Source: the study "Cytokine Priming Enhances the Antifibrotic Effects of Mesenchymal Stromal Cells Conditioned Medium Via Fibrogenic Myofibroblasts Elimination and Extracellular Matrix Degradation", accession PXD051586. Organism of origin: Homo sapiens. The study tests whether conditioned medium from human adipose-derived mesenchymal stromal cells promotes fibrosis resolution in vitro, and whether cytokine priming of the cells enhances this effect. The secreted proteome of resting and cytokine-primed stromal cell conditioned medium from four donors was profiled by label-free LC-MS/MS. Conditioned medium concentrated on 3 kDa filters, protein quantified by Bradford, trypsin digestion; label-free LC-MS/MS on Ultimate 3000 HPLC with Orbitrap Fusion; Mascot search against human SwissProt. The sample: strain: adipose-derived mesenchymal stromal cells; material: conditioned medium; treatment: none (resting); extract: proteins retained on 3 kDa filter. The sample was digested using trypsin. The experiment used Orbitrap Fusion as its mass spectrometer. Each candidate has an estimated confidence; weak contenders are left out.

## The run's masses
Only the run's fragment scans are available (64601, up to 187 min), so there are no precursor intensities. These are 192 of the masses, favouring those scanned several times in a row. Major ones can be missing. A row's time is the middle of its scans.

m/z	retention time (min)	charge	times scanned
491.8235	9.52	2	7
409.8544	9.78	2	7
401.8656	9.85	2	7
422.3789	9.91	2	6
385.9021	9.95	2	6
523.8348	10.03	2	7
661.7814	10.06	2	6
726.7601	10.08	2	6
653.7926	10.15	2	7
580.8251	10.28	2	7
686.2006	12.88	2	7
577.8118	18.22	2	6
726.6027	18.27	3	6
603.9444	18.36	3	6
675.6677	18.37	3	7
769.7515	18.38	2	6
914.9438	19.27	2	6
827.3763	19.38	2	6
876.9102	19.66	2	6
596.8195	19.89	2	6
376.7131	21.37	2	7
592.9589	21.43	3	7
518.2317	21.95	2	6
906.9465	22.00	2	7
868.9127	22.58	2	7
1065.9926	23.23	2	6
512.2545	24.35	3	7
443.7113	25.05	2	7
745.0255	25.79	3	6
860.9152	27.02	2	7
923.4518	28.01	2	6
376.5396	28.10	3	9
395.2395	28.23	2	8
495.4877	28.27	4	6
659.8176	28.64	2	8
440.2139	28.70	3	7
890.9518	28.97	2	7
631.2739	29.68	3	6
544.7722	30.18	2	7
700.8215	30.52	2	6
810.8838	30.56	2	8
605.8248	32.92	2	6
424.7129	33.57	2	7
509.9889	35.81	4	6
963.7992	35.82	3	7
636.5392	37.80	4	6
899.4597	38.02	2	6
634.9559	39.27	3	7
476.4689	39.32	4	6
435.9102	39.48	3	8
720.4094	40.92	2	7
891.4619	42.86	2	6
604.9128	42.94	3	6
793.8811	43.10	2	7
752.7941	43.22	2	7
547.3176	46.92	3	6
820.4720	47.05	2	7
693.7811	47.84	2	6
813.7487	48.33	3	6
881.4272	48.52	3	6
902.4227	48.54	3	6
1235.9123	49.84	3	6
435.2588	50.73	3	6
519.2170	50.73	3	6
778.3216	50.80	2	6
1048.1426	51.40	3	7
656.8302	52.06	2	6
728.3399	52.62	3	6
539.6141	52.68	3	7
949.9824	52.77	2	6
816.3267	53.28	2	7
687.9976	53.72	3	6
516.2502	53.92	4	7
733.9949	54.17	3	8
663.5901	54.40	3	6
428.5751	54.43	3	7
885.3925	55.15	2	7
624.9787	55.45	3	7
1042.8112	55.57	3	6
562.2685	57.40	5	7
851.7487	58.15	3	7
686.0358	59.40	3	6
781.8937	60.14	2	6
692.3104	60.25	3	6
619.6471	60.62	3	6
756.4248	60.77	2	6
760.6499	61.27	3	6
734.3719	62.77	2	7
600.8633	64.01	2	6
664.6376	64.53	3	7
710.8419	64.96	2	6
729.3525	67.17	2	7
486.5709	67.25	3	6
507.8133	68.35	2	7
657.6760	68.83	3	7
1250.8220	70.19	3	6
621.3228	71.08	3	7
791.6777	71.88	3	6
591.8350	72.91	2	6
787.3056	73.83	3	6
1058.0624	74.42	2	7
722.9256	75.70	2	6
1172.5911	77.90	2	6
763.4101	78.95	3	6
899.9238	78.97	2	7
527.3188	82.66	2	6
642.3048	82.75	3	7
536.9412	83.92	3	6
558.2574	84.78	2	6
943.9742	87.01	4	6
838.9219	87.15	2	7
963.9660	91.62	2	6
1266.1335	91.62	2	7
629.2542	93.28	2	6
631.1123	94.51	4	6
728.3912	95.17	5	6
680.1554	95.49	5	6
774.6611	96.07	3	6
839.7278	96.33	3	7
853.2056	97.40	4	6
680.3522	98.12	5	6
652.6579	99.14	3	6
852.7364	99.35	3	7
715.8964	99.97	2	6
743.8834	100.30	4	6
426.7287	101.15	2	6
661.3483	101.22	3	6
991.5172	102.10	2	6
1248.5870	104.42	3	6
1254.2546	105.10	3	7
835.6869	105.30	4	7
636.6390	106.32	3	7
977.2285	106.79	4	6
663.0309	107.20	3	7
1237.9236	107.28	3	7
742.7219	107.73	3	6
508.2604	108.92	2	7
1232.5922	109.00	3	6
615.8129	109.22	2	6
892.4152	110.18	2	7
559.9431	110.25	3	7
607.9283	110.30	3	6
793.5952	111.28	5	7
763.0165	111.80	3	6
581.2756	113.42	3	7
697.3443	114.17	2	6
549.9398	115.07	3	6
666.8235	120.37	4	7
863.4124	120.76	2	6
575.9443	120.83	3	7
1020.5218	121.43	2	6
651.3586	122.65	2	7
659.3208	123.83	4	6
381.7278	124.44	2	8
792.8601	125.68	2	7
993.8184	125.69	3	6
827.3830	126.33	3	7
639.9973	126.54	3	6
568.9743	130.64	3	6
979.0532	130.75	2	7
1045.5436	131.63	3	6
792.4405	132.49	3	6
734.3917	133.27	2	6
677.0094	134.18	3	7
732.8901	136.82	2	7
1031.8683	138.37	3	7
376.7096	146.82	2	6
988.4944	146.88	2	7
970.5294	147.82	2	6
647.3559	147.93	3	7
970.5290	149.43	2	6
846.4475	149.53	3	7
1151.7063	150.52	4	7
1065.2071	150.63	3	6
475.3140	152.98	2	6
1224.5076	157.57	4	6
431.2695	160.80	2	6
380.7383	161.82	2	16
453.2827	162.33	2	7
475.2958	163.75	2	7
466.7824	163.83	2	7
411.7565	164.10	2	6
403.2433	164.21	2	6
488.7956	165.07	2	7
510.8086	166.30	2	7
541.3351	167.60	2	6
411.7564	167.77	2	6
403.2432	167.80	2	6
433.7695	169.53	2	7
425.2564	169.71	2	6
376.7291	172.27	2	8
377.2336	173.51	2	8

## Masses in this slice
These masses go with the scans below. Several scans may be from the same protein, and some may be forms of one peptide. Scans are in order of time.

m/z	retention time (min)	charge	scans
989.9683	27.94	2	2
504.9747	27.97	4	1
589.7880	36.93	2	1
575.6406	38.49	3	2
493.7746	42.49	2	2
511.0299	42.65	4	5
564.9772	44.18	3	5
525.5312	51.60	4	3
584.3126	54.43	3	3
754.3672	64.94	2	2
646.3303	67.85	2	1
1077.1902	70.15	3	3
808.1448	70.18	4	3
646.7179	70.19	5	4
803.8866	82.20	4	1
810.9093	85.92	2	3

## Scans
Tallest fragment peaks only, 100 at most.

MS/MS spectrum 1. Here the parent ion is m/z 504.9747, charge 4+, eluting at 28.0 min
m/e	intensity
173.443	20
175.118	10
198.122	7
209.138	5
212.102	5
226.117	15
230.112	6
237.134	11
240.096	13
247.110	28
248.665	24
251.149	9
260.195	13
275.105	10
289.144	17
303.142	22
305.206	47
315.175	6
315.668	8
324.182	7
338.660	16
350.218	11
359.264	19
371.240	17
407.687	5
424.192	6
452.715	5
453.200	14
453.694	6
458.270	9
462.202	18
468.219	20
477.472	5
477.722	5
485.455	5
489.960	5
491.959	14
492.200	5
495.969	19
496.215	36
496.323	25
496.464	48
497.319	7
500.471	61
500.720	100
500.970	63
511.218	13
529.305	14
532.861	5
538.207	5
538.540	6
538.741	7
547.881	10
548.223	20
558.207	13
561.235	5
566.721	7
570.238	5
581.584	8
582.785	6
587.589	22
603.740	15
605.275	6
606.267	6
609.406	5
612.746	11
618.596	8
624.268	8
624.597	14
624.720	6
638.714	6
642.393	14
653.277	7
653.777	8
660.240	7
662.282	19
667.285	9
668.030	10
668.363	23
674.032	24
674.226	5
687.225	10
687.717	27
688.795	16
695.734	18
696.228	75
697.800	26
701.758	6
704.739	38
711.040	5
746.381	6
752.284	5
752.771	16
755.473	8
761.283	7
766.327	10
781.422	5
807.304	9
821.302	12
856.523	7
ID: QQTQHAVEGDC(cm)DIHVLK plus a calcium ion in place of two protons (+37.947 Da), site not determined
Confidence in the match: strong, 90%
Source protein: Alpha-2-HS-glycoprotein (AHSG, P12763, Bos taurus), a common contaminant
Ion assignments:
y2+	260.195
y3+	359.264
y4+	496.323
y4++	248.665
y5+	609.406
y5++	305.206
y7++	462.202
y9++	548.223
y10++	612.746
y11++	662.282
y12++	697.800
y13++	766.327
y13+++	511.218
y15+++	587.589
b12++	704.739
b13++	761.283
y10-H2O++	603.740
y11-H2O++	653.277
y12-H2O++	688.795
b2-NH3+	240.096
b4-H2O+	468.219
b5-H2O+	605.275
b5-NH3+	606.267
b5-H2O++	303.142
b6-H2O++	338.660
b8-H2O++	452.715
b10-H2O++	538.741
b12-H2O++	695.734
b12-NH3++	696.228
b13-NH3++	752.771
b14-NH3++	821.302
p-H2O++++	500.471
p-NH3++++	500.720
internal HV-CO	209.138
internal QT-H2O	212.102
internal QT	230.112
internal HV	237.134
internal IH	251.149
internal IHV	350.218
p-NH3++++ M+1	500.970
y11-H2O++ M+1	653.777

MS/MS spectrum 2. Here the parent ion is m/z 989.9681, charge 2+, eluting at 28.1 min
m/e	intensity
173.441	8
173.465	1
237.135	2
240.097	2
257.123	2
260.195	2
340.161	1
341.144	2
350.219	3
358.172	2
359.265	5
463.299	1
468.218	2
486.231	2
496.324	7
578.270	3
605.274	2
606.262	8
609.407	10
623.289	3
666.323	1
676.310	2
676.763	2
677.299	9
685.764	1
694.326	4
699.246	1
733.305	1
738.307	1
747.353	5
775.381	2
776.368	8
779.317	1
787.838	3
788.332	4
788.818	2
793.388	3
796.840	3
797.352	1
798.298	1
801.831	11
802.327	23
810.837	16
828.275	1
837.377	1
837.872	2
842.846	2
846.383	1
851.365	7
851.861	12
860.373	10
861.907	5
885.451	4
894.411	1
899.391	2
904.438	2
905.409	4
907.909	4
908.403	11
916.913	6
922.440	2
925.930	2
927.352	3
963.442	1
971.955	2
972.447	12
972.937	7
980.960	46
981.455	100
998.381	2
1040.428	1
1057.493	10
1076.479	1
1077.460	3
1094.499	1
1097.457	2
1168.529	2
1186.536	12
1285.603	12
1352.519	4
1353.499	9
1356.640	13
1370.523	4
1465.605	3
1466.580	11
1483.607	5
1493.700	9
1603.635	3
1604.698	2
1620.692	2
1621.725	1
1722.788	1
Against scan 1, the neutral mass is about 37.95 Da lighter. Shared peaks include that scan's y2+, y3+, y4+ and y5+. Shifted by that mass, divided by the ion's charge: that scan's b12++ to 685.764, y13++ to 747.353.
ID: QQTQHAVEGDC(cm)DIHVLK
Confidence in the match: very strong, 99%
Source protein: Alpha-2-HS-glycoprotein (AHSG, P12763, Bos taurus), a common contaminant
Ion assignments:
y2+	260.195
y3+	359.265
y4+	496.324
y5+	609.407
y7+	885.451
y9+	1057.493
y10+	1186.536
y11+	1285.603
y12+	1356.640
y13+	1493.700
y13++	747.353
y15+	1722.788
y15++	861.907
y16++	925.930
b2+	257.123
b3+	358.172
b4+	486.231
b5+	623.289
b6+	694.326
b7+	793.388
b8+	922.440
b12+	1370.523
b12++	685.764
b13+	1483.607
b14++	810.837
b15++	860.373
b16++	916.913
y10-H2O+	1168.529
b2-NH3+	240.097
b3-H2O+	340.161
b3-NH3+	341.144
b4-H2O+	468.218
b5-H2O+	605.274
b5-NH3+	606.262
b6-H2O+	676.310
b6-NH3+	677.299
b7-H2O+	775.381
b7-NH3+	776.368
b8-NH3+	905.409
b10-H2O+	1076.479
b10-NH3+	1077.460
b12-H2O+	1352.519
b12-NH3+	1353.499
b12-H2O++	676.763
b13-H2O+	1465.605
b13-NH3+	1466.580
b13-H2O++	733.305
b14-NH3+	1603.635
b14-H2O++	801.831
b14-NH3++	802.327
b15-H2O++	851.365
b15-NH3++	851.861
b16-H2O++	907.909
b16-NH3++	908.403
p-H2O++	980.960
p-NH3++	981.455
internal HV	237.135
internal IHV	350.219
internal IHVL	463.299

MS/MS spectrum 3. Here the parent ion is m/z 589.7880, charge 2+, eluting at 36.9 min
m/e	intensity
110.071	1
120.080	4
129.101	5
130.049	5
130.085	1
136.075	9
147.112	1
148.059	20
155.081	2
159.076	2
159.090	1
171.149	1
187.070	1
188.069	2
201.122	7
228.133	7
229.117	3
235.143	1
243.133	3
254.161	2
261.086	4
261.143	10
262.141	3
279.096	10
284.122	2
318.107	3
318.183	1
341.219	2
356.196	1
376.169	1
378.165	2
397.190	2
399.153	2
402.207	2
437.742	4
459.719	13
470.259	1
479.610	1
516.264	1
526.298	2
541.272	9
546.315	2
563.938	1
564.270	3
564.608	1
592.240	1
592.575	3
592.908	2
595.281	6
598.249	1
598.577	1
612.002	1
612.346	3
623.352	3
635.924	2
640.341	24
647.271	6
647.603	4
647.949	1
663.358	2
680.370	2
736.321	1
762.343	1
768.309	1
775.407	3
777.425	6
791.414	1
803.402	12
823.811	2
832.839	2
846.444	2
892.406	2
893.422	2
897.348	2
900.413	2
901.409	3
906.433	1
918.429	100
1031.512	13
ID: RPTGEVYDIE
Confidence in the match: very strong, 99%
Source protein: Alpha-2-HS-glycoprotein (AHSG, P12763, Bos taurus), a common contaminant
Ion assignments:
y1+	148.059
y2+	261.143
y3+	376.169
b2+	254.161
b5+	541.272
b6+	640.341
b7+	803.402
b7++	402.207
b8+	918.429
b8++	459.719
b9+	1031.512
b9++	516.264
y1-H2O+	130.049
y2-H2O+	243.133
b8-H2O+	900.413
b8-NH3+	901.409
a6+	612.346
a7+	775.407
internal TG	159.076
internal GE	187.070
internal EV-CO	201.122
internal EV	229.117
internal YD	279.096
internal VYD	378.165
imm Y	136.075

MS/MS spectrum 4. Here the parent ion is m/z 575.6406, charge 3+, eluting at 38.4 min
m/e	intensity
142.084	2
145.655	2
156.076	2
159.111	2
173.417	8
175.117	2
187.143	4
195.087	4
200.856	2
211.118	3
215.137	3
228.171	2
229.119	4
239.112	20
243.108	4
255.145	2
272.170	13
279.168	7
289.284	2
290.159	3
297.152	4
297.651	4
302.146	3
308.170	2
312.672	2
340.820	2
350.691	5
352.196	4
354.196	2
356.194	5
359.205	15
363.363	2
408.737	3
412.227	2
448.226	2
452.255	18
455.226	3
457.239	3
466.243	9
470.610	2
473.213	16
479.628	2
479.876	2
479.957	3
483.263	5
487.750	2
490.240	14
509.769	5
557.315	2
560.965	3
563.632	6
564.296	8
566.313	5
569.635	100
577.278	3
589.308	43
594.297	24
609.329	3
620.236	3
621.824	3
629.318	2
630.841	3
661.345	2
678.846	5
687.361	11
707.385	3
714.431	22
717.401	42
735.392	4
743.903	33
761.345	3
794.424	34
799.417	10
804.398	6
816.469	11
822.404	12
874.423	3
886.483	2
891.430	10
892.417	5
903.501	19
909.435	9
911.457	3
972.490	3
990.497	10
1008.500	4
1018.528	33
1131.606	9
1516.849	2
ID: HTLNQIDSVKVW(diox)PR
Confidence in the match: strong, 90%
Source protein: Alpha-2-HS-glycoprotein (AHSG, P12763, Bos taurus), a common contaminant
Ion assignments:
y1+	175.117
y2+	272.170
y3+	490.240
y4+	589.308
y5+	717.401
y5++	359.205
y6+	816.469
y6++	408.737
y7+	903.501
y7++	452.255
y8+	1018.528
y8++	509.769
y9+	1131.606
y9++	566.313
y11++	687.361
y12++	743.903
y13++	794.424
b2+	239.112
b3+	352.196
b4+	466.243
b5+	594.297
b5++	297.651
b6+	707.385
b6++	354.196
b7+	822.404
b8+	909.435
b8++	455.226
b9+	1008.500
y2-NH3+	255.145
y3-NH3+	473.213
y5-NH3++	350.691
y7-NH3+	886.483
y10-NH3++	621.824
y11-NH3++	678.846
y12-NH3++	735.392
b4-H2O+	448.226
b5-NH3+	577.278
b7-H2O+	804.398
b8-H2O+	891.430
b8-NH3+	892.417
b9-H2O+	990.497
b11-H2O++	609.329
a2+	211.118
p-H2O+++	569.635
internal TL-CO	187.143
internal TL	215.137
internal VK	228.171
internal ID	229.119
internal NQ	243.108
internal LNQ	356.194
internal TLNQ	457.239

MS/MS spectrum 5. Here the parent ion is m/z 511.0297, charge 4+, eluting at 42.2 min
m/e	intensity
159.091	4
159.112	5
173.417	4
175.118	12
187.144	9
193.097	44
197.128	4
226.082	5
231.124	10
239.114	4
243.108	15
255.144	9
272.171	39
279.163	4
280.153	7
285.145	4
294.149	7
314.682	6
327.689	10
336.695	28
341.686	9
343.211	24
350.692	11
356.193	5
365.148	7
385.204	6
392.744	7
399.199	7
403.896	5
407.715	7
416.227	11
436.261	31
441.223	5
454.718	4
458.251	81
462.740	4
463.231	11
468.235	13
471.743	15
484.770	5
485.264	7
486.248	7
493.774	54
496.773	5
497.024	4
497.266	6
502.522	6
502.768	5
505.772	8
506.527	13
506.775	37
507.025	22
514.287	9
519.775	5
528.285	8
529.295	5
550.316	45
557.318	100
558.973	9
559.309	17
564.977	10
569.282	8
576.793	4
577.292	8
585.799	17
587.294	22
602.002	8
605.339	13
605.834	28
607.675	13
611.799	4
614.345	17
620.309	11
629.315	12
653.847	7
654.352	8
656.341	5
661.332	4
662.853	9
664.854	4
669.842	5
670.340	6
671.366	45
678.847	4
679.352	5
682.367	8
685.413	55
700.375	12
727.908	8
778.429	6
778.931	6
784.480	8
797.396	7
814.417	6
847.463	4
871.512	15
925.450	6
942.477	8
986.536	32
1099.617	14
ID: GYKHTLNQIDSVKVWPR
Confidence in the match: very strong, 99%
Source protein: Alpha-2-HS-glycoprotein (AHSG, P12763, Bos taurus), a common contaminant
Ion assignments:
y1+	175.118
y2+	272.171
y3+	458.251
y4+	557.318
y4++	279.163
y5+	685.413
y5++	343.211
y6+	784.480
y6++	392.744
y7+	871.512
y7++	436.261
y8+	986.536
y8++	493.774
y9+	1099.617
y9++	550.316
y10++	614.345
y11++	671.366
y12++	727.908
y13++	778.429
y14+++	564.977
y15+++	607.675
y16++++	496.773
b4+	486.248
b5+	587.294
b5++	294.149
b6+	700.375
b6++	350.692
b7+	814.417
b7++	407.715
b8+	942.477
b8++	471.743
b9++	528.285
b10++	585.799
b11++	629.315
b12++	678.847
y2-NH3+	255.144
y3-NH3+	441.223
y8-H2O++	484.770
y8-NH3++	485.264
y10-H2O++	605.339
y10-NH3++	605.834
y11-NH3++	662.853
b4-H2O+	468.235
b5-H2O+	569.282
b5-H2O++	285.145
b6-H2O+	682.367
b6-H2O++	341.686
b7-NH3+	797.396
b7-NH3++	399.199
b8-NH3+	925.450
b8-H2O++	462.740
b8-NH3++	463.231
b9-NH3++	519.775
b10-H2O++	576.793
b11-H2O++	620.309
b12-H2O++	669.842
b12-NH3++	670.340
a2+	193.097
p-H2O++++	506.527
p-NH3++++	506.775
internal HT	239.114
internal NQ	243.108
internal LNQ	356.193
imm W	159.091
y16++++ M+1	497.024
p-NH3++++ M+1	507.025
b12++ M+1	679.352
y13++ M+1	778.931

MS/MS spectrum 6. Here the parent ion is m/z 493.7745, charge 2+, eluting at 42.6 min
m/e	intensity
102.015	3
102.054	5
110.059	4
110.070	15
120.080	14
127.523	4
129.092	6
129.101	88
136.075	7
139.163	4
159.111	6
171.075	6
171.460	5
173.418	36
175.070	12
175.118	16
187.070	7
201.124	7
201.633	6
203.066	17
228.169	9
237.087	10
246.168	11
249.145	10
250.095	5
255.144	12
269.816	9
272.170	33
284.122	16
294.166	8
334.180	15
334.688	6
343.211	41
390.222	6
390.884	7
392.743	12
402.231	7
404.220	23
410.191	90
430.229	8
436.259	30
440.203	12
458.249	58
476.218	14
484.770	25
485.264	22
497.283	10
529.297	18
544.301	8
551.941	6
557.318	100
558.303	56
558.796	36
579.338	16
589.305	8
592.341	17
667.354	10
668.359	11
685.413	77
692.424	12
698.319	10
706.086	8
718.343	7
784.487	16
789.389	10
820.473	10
Relative to scan 5, the neutral mass is about 1054.56 Da lighter. Shared peaks include that scan's y2+, y3+, y4+, y5+, y5++, y6+, y6++ and y7++.
ID: DSVKVWPR
Confidence in the match: very strong, 99%
Source protein: Alpha-2-HS-glycoprotein (AHSG, P12763, Bos taurus), a common contaminant
Ion assignments:
y1+	175.118
y2+	272.170
y3+	458.249
y4+	557.318
y5+	685.413
y5++	343.211
y6+	784.487
y6++	392.743
y7++	436.259
b2+	203.066
b4+	430.229
b5+	529.297
y2-NH3+	255.144
b3-H2O+	284.122
a2+	175.070
a4+	402.231
p-H2O++	484.770
p-NH3++	485.264
internal VK	228.169

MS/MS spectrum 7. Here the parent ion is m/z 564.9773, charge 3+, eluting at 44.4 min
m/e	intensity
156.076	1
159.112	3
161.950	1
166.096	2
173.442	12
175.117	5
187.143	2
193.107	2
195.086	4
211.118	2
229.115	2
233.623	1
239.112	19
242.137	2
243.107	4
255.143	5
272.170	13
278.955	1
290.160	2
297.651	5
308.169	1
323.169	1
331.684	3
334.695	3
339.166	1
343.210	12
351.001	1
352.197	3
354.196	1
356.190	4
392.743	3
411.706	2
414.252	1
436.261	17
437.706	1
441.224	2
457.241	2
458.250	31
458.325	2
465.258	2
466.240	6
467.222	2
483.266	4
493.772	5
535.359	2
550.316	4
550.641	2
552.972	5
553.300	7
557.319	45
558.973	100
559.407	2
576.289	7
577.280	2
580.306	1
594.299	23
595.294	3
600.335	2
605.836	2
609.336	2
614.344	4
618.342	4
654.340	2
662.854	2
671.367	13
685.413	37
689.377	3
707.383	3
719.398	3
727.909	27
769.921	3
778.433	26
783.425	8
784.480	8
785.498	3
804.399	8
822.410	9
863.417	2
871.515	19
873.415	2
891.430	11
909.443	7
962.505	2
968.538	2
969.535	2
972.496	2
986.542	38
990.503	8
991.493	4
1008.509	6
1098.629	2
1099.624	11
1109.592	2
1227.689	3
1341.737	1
Compared with scan 4, the neutral mass is about 31.99 Da lighter. The peaks in common include scan 4's b5++, b6+, b6++, b7+, b8+, b9+, y1+ and y2+. Moved by the same mass, divided by the ion's charge: scan 4's y3+ to 458.250, y4+ to 557.319, y5+ to 685.413, y5++ to 343.210, y6+ to 784.480.
ID: HTLNQIDSVKVWPR
Confidence in the match: very strong, 99%
Source protein: Alpha-2-HS-glycoprotein (AHSG, P12763, Bos taurus), a common contaminant
Ion assignments:
y1+	175.117
y2+	272.170
y3+	458.250
y4+	557.319
y5+	685.413
y5++	343.210
y6+	784.480
y6++	392.743
y7+	871.515
y7++	436.261
y8+	986.542
y8++	493.772
y9+	1099.624
y9++	550.316
y10+	1227.689
y10++	614.344
y11+	1341.737
y11++	671.367
y12++	727.909
y13++	778.433
b2+	239.112
b3+	352.197
b4+	466.240
b4++	233.623
b5+	594.299
b5++	297.651
b6+	707.383
b6++	354.196
b7+	822.410
b7++	411.706
b8+	909.443
b9+	1008.509
b11++	618.342
y2-NH3+	255.143
y3-NH3+	441.224
y5-NH3++	334.695
y8-H2O+	968.538
y10-NH3++	605.836
y11-NH3++	662.854
y12-NH3++	719.398
y13-NH3++	769.921
b5-H2O+	576.289
b6-H2O+	689.377
b7-H2O+	804.399
b8-H2O+	891.430
b9-H2O+	990.503
b11-H2O++	609.336
a2+	211.118
p-H2O+++	558.973
internal NQ	243.107
internal LNQ	356.190
internal KVW	414.252
internal TLNQ	457.241
y8-H2O+ M+1	969.535

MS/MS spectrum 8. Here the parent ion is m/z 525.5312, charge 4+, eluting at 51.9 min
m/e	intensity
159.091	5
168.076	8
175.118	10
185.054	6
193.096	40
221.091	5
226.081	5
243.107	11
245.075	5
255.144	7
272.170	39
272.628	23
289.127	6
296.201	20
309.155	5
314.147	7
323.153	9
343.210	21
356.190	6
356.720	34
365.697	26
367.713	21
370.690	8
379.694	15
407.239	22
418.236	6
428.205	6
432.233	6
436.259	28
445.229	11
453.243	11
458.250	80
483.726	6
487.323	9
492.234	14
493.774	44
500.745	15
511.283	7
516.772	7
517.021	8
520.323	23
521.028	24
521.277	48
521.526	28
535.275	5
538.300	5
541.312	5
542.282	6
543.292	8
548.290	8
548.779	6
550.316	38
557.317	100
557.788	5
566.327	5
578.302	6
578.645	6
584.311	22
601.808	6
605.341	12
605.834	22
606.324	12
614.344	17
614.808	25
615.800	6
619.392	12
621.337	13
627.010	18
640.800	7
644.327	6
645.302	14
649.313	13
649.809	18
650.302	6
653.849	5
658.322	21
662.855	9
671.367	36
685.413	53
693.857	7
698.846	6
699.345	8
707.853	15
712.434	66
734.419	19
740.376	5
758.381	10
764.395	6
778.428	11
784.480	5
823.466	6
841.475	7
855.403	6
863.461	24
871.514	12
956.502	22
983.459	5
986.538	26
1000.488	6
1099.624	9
Relative to scan 5, the neutral mass is about 58.01 Da heavier. The peaks in common include that scan's y7++, y8+, y8++, y9+, y9++, y10++, y11++ and y13++. Moved by the same mass, divided by the ion's charge: that scan's b5+ to 645.302, b5++ to 323.153, b6+ to 758.381, b6++ to 379.694, b8+ to 1000.488.
ID: GYK(cm)HTLNQIDSVKVWPR
Confidence in the match: moderate, 70%
Source protein: Alpha-2-HS-glycoprotein (AHSG, P12763, Bos taurus), a common contaminant, if the peptide is right
Ion assignments:
y1+	175.118
y2+	272.170
y3+	458.250
y4+	557.317
y5+	685.413
y5++	343.210
y6+	784.480
y7+	871.514
y7++	436.259
y8+	986.538
y8++	493.774
y9+	1099.624
y9++	550.316
y10++	614.344
y11++	671.367
y13++	778.428
y15+++	627.010
b2+	221.091
b4++	272.628
b5+	645.302
b5++	323.153
b6+	758.381
b6++	379.694
b8+	1000.488
b8++	500.745
b11++	658.322
b12++	707.853
y2-NH3+	255.144
y9-H2O++	541.312
y10-H2O++	605.341
y10-NH3++	605.834
y11-NH3++	662.855
b5-H2O++	314.147
b6-H2O+	740.376
b6-H2O++	370.690
b7-NH3+	855.403
b7-NH3++	428.205
b8-NH3+	983.459
b8-NH3++	492.234
b9-NH3++	548.779
b11-H2O++	649.313
b11-NH3++	649.809
b12-H2O++	698.846
a2+	193.096
p-H2O++++	521.028
p-NH3++++	521.277
internal NQ	243.107
internal LNQ	356.190
internal K(cm)HTL	538.300
imm W	159.091
p-NH3++++ M+1	521.526
b12-H2O++ M+1	699.345

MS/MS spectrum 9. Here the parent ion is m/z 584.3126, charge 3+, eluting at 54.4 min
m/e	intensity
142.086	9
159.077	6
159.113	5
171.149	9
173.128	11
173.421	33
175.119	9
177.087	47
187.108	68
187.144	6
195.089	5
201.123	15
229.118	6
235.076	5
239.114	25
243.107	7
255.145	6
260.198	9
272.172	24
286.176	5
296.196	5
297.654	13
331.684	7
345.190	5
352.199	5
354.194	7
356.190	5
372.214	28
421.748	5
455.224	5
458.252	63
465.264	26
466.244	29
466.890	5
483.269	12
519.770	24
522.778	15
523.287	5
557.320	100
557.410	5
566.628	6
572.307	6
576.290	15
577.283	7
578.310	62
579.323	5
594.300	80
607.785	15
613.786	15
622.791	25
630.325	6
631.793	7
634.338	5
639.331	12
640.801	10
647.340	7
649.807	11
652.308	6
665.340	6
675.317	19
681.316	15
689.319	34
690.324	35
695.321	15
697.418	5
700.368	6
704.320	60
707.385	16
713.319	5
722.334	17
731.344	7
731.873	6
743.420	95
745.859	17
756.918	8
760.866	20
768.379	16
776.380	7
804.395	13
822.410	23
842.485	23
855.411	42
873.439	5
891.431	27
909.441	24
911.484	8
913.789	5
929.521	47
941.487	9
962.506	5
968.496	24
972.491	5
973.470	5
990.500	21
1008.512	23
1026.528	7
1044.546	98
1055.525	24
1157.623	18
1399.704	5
Relative to scan 7, the neutral mass is about 58.01 Da heavier. The peaks in common include that scan's b6++, b7+, b8+, b9+, y1+, y2+, y3+ and y4+. Moved by the same mass, divided by the ion's charge: that scan's b11++ to 647.340, y5+ to 743.420, y5++ to 372.214, y6+ to 842.485, y6++ to 421.748.
ID: HTLNQIDSVK(cm)VWPR
Confidence in the match: moderate, 75%
Source protein: Alpha-2-HS-glycoprotein (AHSG, P12763, Bos taurus), a common contaminant, if the peptide is right
Ion assignments:
y1+	175.119
y2+	272.172
y3+	458.252
y4+	557.320
y5+	743.420
y5++	372.214
y6+	842.485
y6++	421.748
y7+	929.521
y7++	465.264
y8+	1044.546
y8++	522.778
y9+	1157.623
y9++	579.323
y11++	700.368
y12++	756.918
b2+	239.114
b3+	352.199
b4+	466.244
b5+	594.300
b5++	297.654
b6+	707.385
b6++	354.194
b7+	822.410
b8+	909.441
b8++	455.224
b9+	1008.512
b11++	647.340
y2-NH3+	255.145
y8-H2O+	1026.528
y10-H2O++	634.338
b5-H2O+	576.290
b6-H2O++	345.190
b7-H2O+	804.395
b8-H2O+	891.431
b9-H2O+	990.500
b12-NH3++	731.873
p-H2O+++	578.310
internal SV-CO	159.113
internal SV	187.108
internal ID-CO	201.123
internal ID	229.118
internal NQ	243.107
internal VK(cm)	286.176
internal LNQ	356.190

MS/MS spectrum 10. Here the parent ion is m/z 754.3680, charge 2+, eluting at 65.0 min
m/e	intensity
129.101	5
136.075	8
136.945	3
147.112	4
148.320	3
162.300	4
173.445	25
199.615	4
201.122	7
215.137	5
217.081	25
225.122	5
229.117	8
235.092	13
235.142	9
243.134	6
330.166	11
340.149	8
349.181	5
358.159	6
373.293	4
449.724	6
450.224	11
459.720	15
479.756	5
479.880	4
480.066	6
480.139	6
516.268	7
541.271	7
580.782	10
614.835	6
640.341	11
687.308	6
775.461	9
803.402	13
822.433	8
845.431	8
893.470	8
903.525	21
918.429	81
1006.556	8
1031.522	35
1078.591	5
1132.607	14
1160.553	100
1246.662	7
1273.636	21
Relative to scan 3, the neutral mass is about 329.16 Da heavier. Recurring here: that scan's b5+, b6+, b7+, b8+, b8++ and b9+.
ID: RPTGEVYDIEIDT
Confidence in the match: very strong, 99%
Source protein: Alpha-2-HS-glycoprotein (AHSG, P12763, Bos taurus), a common contaminant
Ion assignments:
y2+	235.092
b5+	541.271
b6+	640.341
b7+	803.402
b8+	918.429
b8++	459.720
b9+	1031.522
b10+	1160.553
b10++	580.782
b11+	1273.636
y2-H2O+	217.081
y3-H2O+	330.166
internal EV-CO	201.122
internal IE-CO	215.137
internal IE-H2O	225.122
internal EV	229.117
internal IE	243.134
internal DIE-H2O	340.149
internal DIE	358.159
imm Y	136.075

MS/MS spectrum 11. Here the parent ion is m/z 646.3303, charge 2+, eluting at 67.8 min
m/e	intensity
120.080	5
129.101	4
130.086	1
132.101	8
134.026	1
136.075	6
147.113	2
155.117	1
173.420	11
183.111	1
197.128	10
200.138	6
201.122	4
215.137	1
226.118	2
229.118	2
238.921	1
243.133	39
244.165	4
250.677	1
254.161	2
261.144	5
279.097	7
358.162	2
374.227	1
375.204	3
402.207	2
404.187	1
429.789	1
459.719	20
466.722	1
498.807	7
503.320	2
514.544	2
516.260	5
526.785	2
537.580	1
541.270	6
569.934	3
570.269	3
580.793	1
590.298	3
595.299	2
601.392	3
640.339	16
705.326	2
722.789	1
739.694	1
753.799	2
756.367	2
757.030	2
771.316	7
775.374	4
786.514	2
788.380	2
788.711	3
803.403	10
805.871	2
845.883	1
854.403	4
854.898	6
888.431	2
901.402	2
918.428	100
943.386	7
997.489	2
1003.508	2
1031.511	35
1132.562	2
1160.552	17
Compared with scan 3, the neutral mass is about 113.08 Da heavier. Shared peaks include scan 3's b5+, b6+, b7+, b7++, b8+, b8++, b9+ and b9++. Moved by the same mass: that scan's y1+ to 261.144 (y2+ here), y2+ to 374.227 (y3+ here).
ID: RPTGEVYDIEI
Confidence in the match: very strong, 99%
Source protein: Alpha-2-HS-glycoprotein (AHSG, P12763, Bos taurus), a common contaminant
Ion assignments:
y1+	132.101
y2+	261.144
y3+	374.227
b2+	254.161
b5+	541.270
b6+	640.339
b7+	803.403
b7++	402.207
b8+	918.428
b8++	459.719
b9+	1031.511
b9++	516.260
b10+	1160.552
y2-H2O+	243.133
b8-NH3+	901.402
a10+	1132.562
internal EV-CO	201.122
internal EV	229.118
internal YD	279.097
internal DIE	358.162
imm Y	136.075

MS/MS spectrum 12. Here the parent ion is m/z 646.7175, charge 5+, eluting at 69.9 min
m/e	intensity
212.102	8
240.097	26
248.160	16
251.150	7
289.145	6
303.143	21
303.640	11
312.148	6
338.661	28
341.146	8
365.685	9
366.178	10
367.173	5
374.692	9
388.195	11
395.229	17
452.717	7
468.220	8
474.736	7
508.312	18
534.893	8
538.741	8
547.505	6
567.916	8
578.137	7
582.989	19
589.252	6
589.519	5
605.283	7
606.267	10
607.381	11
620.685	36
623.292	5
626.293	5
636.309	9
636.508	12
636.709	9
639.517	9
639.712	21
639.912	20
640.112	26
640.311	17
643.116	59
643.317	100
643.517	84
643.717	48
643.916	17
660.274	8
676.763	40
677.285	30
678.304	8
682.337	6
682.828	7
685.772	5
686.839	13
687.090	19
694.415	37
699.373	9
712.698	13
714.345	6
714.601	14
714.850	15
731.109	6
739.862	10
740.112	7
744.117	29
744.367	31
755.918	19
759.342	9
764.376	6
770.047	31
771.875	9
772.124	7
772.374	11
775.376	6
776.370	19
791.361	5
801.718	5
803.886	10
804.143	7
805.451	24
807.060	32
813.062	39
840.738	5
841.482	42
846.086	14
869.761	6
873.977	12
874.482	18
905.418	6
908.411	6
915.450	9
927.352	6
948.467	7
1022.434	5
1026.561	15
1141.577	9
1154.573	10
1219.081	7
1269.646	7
Against scan 1, the neutral mass is about 1212.68 Da heavier. Moved by the same mass, divided by the ion's charge: that scan's y9++ to 1154.573 (y20++ here), y10++ to 1219.081 (y21++ here), y13+++ to 915.450 (y24+++ here).
ID: QQTQHAVEGDC(cm)DIHVLKQDGQFSVLFTK
Confidence in the match: very strong, 99%
Source protein: Alpha-2-HS-glycoprotein (AHSG, P12763, Bos taurus), a common contaminant
Ion assignments:
y2+	248.160
y3+	395.229
y4+	508.312
y5+	607.381
y6+	694.415
y7+	841.482
y9+	1026.561
y10+	1141.577
y11+	1269.646
y12++	699.373
y13++	755.918
y14++	805.451
y15++	873.977
y15+++	582.989
y16+++	620.685
y18+++	712.698
y20++	1154.573
y20+++	770.047
y21++	1219.081
y21+++	813.062
y22+++	846.086
y23+++	869.761
y24+++	915.450
b5+	623.292
b5++	312.148
b12++	685.772
b2-NH3+	240.097
b3-NH3+	341.146
b4-H2O+	468.220
b5-H2O+	605.283
b5-NH3+	606.267
b5-H2O++	303.143
b6-H2O++	338.661
b7-H2O+	775.376
b7-NH3+	776.370
b7-H2O++	388.195
b8-NH3+	905.418
b8-H2O++	452.717
b10-H2O++	538.741
b12-H2O++	676.763
b16-NH3++	908.411
p-H2O^5	643.116
p-NH3^5	643.317
internal IH	251.150
internal DIH	366.178
internal TQH	367.173
p-NH3^5 M+1	643.517
p-NH3^5 M+2	643.717
p-NH3^5 M+3	643.916
y15++ M+1	874.482

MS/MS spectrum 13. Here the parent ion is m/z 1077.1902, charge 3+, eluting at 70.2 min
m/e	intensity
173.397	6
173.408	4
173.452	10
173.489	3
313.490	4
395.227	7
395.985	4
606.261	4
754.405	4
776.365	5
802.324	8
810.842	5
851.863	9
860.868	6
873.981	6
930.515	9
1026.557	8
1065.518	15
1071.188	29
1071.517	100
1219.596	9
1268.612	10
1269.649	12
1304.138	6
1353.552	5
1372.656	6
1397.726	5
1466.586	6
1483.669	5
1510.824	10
Same neutral mass as scan 12, in a different charge state and at about the same time. Recurring here: scan 12's y3+, y9+, y11+ and y15++.
ID: QQTQHAVEGDC(cm)DIHVLKQDGQFSVLFTK
Confidence in the match: strong, 90%
Source protein: Alpha-2-HS-glycoprotein (AHSG, P12763, Bos taurus), a common contaminant
Ion assignments:
y3+	395.227
y9+	1026.557
y11+	1269.649
y12+	1397.726
y13+	1510.824
y15++	873.981
y16++	930.515
y22++	1268.612
y23++	1304.138
y24++	1372.656
b14++	810.842
b5-NH3+	606.261
b7-NH3+	776.365
b13-NH3+	1466.586
b14-NH3++	802.324
b15-NH3++	851.863
p-H2O+++	1071.188
p-NH3+++	1071.517

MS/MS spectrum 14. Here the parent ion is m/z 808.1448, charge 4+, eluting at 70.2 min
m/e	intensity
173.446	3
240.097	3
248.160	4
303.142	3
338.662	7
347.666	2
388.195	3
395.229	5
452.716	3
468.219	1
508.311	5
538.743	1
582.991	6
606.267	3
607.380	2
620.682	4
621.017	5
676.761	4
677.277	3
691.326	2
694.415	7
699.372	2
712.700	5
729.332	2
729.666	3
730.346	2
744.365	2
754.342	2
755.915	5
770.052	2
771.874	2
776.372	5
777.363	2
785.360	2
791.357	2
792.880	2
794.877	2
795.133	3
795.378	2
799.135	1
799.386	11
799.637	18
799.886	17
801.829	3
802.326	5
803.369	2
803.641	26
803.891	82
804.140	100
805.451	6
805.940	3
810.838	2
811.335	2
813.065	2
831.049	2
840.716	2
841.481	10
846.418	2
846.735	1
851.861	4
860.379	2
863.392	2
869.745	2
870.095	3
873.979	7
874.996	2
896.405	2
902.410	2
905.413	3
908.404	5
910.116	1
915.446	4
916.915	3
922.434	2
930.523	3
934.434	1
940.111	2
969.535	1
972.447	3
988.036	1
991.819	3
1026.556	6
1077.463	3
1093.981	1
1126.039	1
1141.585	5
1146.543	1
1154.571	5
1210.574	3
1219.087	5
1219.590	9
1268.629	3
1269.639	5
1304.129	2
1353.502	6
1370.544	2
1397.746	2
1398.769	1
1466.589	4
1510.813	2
Same neutral mass as scan 12, in a different charge state and at about the same time. Recurring here: that scan's y15+++, y16+++, y18+++, y20++, y20+++, y21++, y21+++ and y24+++.
ID: QQTQHAVEGDC(cm)DIHVLKQDGQFSVLFTK
Confidence in the match: very strong, 99%
Source protein: Alpha-2-HS-glycoprotein (AHSG, P12763, Bos taurus), a common contaminant
Ion assignments:
y2+	248.160
y3+	395.229
y4+	508.311
y5+	607.380
y6+	694.415
y7+	841.481
y8+	969.535
y9+	1026.556
y10+	1141.585
y11+	1269.639
y12+	1397.746
y12++	699.372
y13+	1510.813
y13++	755.915
y14++	805.451
y15++	873.979
y15+++	582.991
y16++	930.523
y16+++	620.682
y17++	988.036
y18+++	712.700
y19++	1126.039
y20++	1154.571
y20+++	770.052
y21++	1219.087
y21+++	813.065
y22++	1268.629
y23++	1304.129
y24+++	915.446
y26+++	991.819
b6++	347.666
b8+	922.434
b12+	1370.544
b14++	810.838
b15++	860.379
b16++	916.915
b20+++	754.342
y21-NH3++	1210.574
b2-NH3+	240.097
b4-H2O+	468.219
b5-NH3+	606.267
b5-H2O++	303.142
b6-H2O++	338.662
b7-NH3+	776.372
b7-H2O++	388.195
b8-NH3+	905.413
b8-H2O++	452.716
b10-NH3+	1077.463
b10-H2O++	538.743
b12-NH3+	1353.502
b12-H2O++	676.761
b13-NH3+	1466.589
b14-H2O++	801.829
b14-NH3++	802.326
b15-NH3++	851.861
b16-NH3++	908.404
b17-NH3++	972.447
b19-NH3++	1093.981
p-H2O++++	803.641
p-NH3++++	803.891
y16+++ M+1	621.017
p-NH3++++ M+1	804.140
b14++ M+1	811.335
y21++ M+1	1219.590

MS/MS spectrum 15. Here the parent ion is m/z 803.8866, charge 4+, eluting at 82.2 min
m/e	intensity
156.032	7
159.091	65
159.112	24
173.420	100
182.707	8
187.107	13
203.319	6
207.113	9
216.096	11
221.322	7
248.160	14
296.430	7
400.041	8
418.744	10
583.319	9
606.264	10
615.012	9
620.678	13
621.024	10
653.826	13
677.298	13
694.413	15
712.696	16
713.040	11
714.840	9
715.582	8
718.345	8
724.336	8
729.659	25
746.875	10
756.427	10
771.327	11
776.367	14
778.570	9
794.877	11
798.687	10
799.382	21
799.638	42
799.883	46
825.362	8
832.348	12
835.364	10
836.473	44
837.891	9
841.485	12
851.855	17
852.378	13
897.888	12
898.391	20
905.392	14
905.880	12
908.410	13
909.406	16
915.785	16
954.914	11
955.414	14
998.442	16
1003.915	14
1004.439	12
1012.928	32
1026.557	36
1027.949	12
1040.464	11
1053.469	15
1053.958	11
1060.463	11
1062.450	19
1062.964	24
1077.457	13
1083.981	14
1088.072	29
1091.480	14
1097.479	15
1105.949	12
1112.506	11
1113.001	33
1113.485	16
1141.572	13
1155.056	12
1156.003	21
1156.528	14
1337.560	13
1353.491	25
Compared with scan 14, this peptide measures about 17.03 Da lighter. Shared peaks include that scan's y2+, y6+, y7+, y9+, y10+, y16+++ and y18+++. Shifted by that mass, divided by the ion's charge: that scan's b12+ to 1353.491, b15++ to 851.855, b16++ to 908.410.
ID: (pyro)-QQTQHAVEGDC(cm)DIHVLKQDGQFSVLFTK
Confidence in the match: strong, 90%
Source protein: Alpha-2-HS-glycoprotein (AHSG, P12763, Bos taurus), a common contaminant
Ion assignments:
y2+	248.160
y6+	694.413
y7+	841.485
y9+	1026.557
y10+	1141.572
y16+++	620.678
y18+++	712.696
b5+	606.264
b6+	677.298
b7+	776.367
b10+	1077.457
b12+	1353.491
b15++	851.855
b16++	908.410
b19+++	729.659
b18-NH3++	1027.949
b20-H2O++	1113.485
p-H2O++++	799.382
p-NH3++++	799.638
p-NH3++++ M+1	799.883

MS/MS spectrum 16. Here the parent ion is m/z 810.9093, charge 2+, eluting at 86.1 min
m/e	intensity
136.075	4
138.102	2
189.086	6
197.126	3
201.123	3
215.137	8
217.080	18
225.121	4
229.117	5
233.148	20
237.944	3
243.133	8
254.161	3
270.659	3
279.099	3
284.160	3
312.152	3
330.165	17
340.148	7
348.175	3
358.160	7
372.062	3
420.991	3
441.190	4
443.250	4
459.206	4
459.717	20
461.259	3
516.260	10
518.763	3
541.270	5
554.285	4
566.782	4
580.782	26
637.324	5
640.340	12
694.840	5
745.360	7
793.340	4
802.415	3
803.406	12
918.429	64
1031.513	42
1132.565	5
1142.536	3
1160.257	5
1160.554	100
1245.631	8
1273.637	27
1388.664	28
Against scan 10, this peptide measures about 113.08 Da heavier. Shared peaks include that scan's b6+, b7+, b8+, b8++, b9+, b10+, b10++ and b11+. Moved by the same mass: that scan's y2+ to 348.175 (y3+ here).
ID: RPTGEVYDIEIDTL
Confidence in the match: very strong, 99%
Source protein: Alpha-2-HS-glycoprotein (AHSG, P12763, Bos taurus), a common contaminant
Ion assignments:
y2+	233.148
y3+	348.175
y4+	461.259
b2+	254.161
b5+	541.270
b6+	640.340
b7+	803.406
b8+	918.429
b8++	459.717
b9+	1031.513
b9++	516.260
b10+	1160.554
b10++	580.782
b11+	1273.637
b11++	637.324
b12+	1388.664
b12++	694.840
b13++	745.360
y2-H2O+	215.137
y3-H2O+	330.165
y4-H2O+	443.250
b10-H2O+	1142.536
a10+	1132.565
internal DT-CO	189.086
internal EV-CO	201.123
internal DT	217.080
internal IE-H2O	225.121
internal EV	229.117
internal IE	243.133
internal YD	279.099
internal DIE-H2O	340.148
internal DIE	358.160
internal EIDT	459.206
imm Y	136.075

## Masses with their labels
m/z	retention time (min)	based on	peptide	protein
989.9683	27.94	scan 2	QQTQHAVEGDC(cm)DIHVLK	AHSG of Bos taurus, a contaminant
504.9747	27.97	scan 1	QQTQHAVEGDC(cm)DIHVLK and a calcium ion in place of two protons (+37.947 Da), position not fixed by the fragments	AHSG of Bos taurus, a contaminant
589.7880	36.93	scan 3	RPTGEVYDIE	AHSG of Bos taurus, a contaminant
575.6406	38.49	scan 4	HTLNQIDSVKVW(diox)PR	AHSG of Bos taurus, a contaminant
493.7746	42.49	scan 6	DSVKVWPR	AHSG of Bos taurus, a contaminant
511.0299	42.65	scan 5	GYKHTLNQIDSVKVWPR	AHSG of Bos taurus, a contaminant
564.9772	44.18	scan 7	HTLNQIDSVKVWPR	AHSG of Bos taurus, a contaminant
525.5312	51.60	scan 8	GYK(cm)HTLNQIDSVKVWPR (uncertain)	AHSG of Bos taurus, a contaminant, if the peptide is right
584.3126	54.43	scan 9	HTLNQIDSVK(cm)VWPR (uncertain)	AHSG of Bos taurus, a contaminant, if the peptide is right
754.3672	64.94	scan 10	RPTGEVYDIEIDT	AHSG of Bos taurus, a contaminant
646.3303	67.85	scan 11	RPTGEVYDIEI	AHSG of Bos taurus, a contaminant
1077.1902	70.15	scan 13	QQTQHAVEGDC(cm)DIHVLKQDGQFSVLFTK	AHSG of Bos taurus, a contaminant
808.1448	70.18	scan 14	QQTQHAVEGDC(cm)DIHVLKQDGQFSVLFTK	AHSG of Bos taurus, a contaminant
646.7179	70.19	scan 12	QQTQHAVEGDC(cm)DIHVLKQDGQFSVLFTK	AHSG of Bos taurus, a contaminant
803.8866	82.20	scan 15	(pyro)-QQTQHAVEGDC(cm)DIHVLKQDGQFSVLFTK	AHSG of Bos taurus, a contaminant
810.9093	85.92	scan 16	RPTGEVYDIEIDTL	AHSG of Bos taurus, a contaminant

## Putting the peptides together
- Scans 1, 2, 3, 4, 5, 6, 7, 10, 11, 12, 13, 14, 15 and 16: 9 peptides of Alpha-2-HS-glycoprotein (AHSG, P12763, Bos taurus), a common contaminant. These scans cover residues 55-85 and 104-131 of its 359 residues. Scans 8 and 9 may belong here too.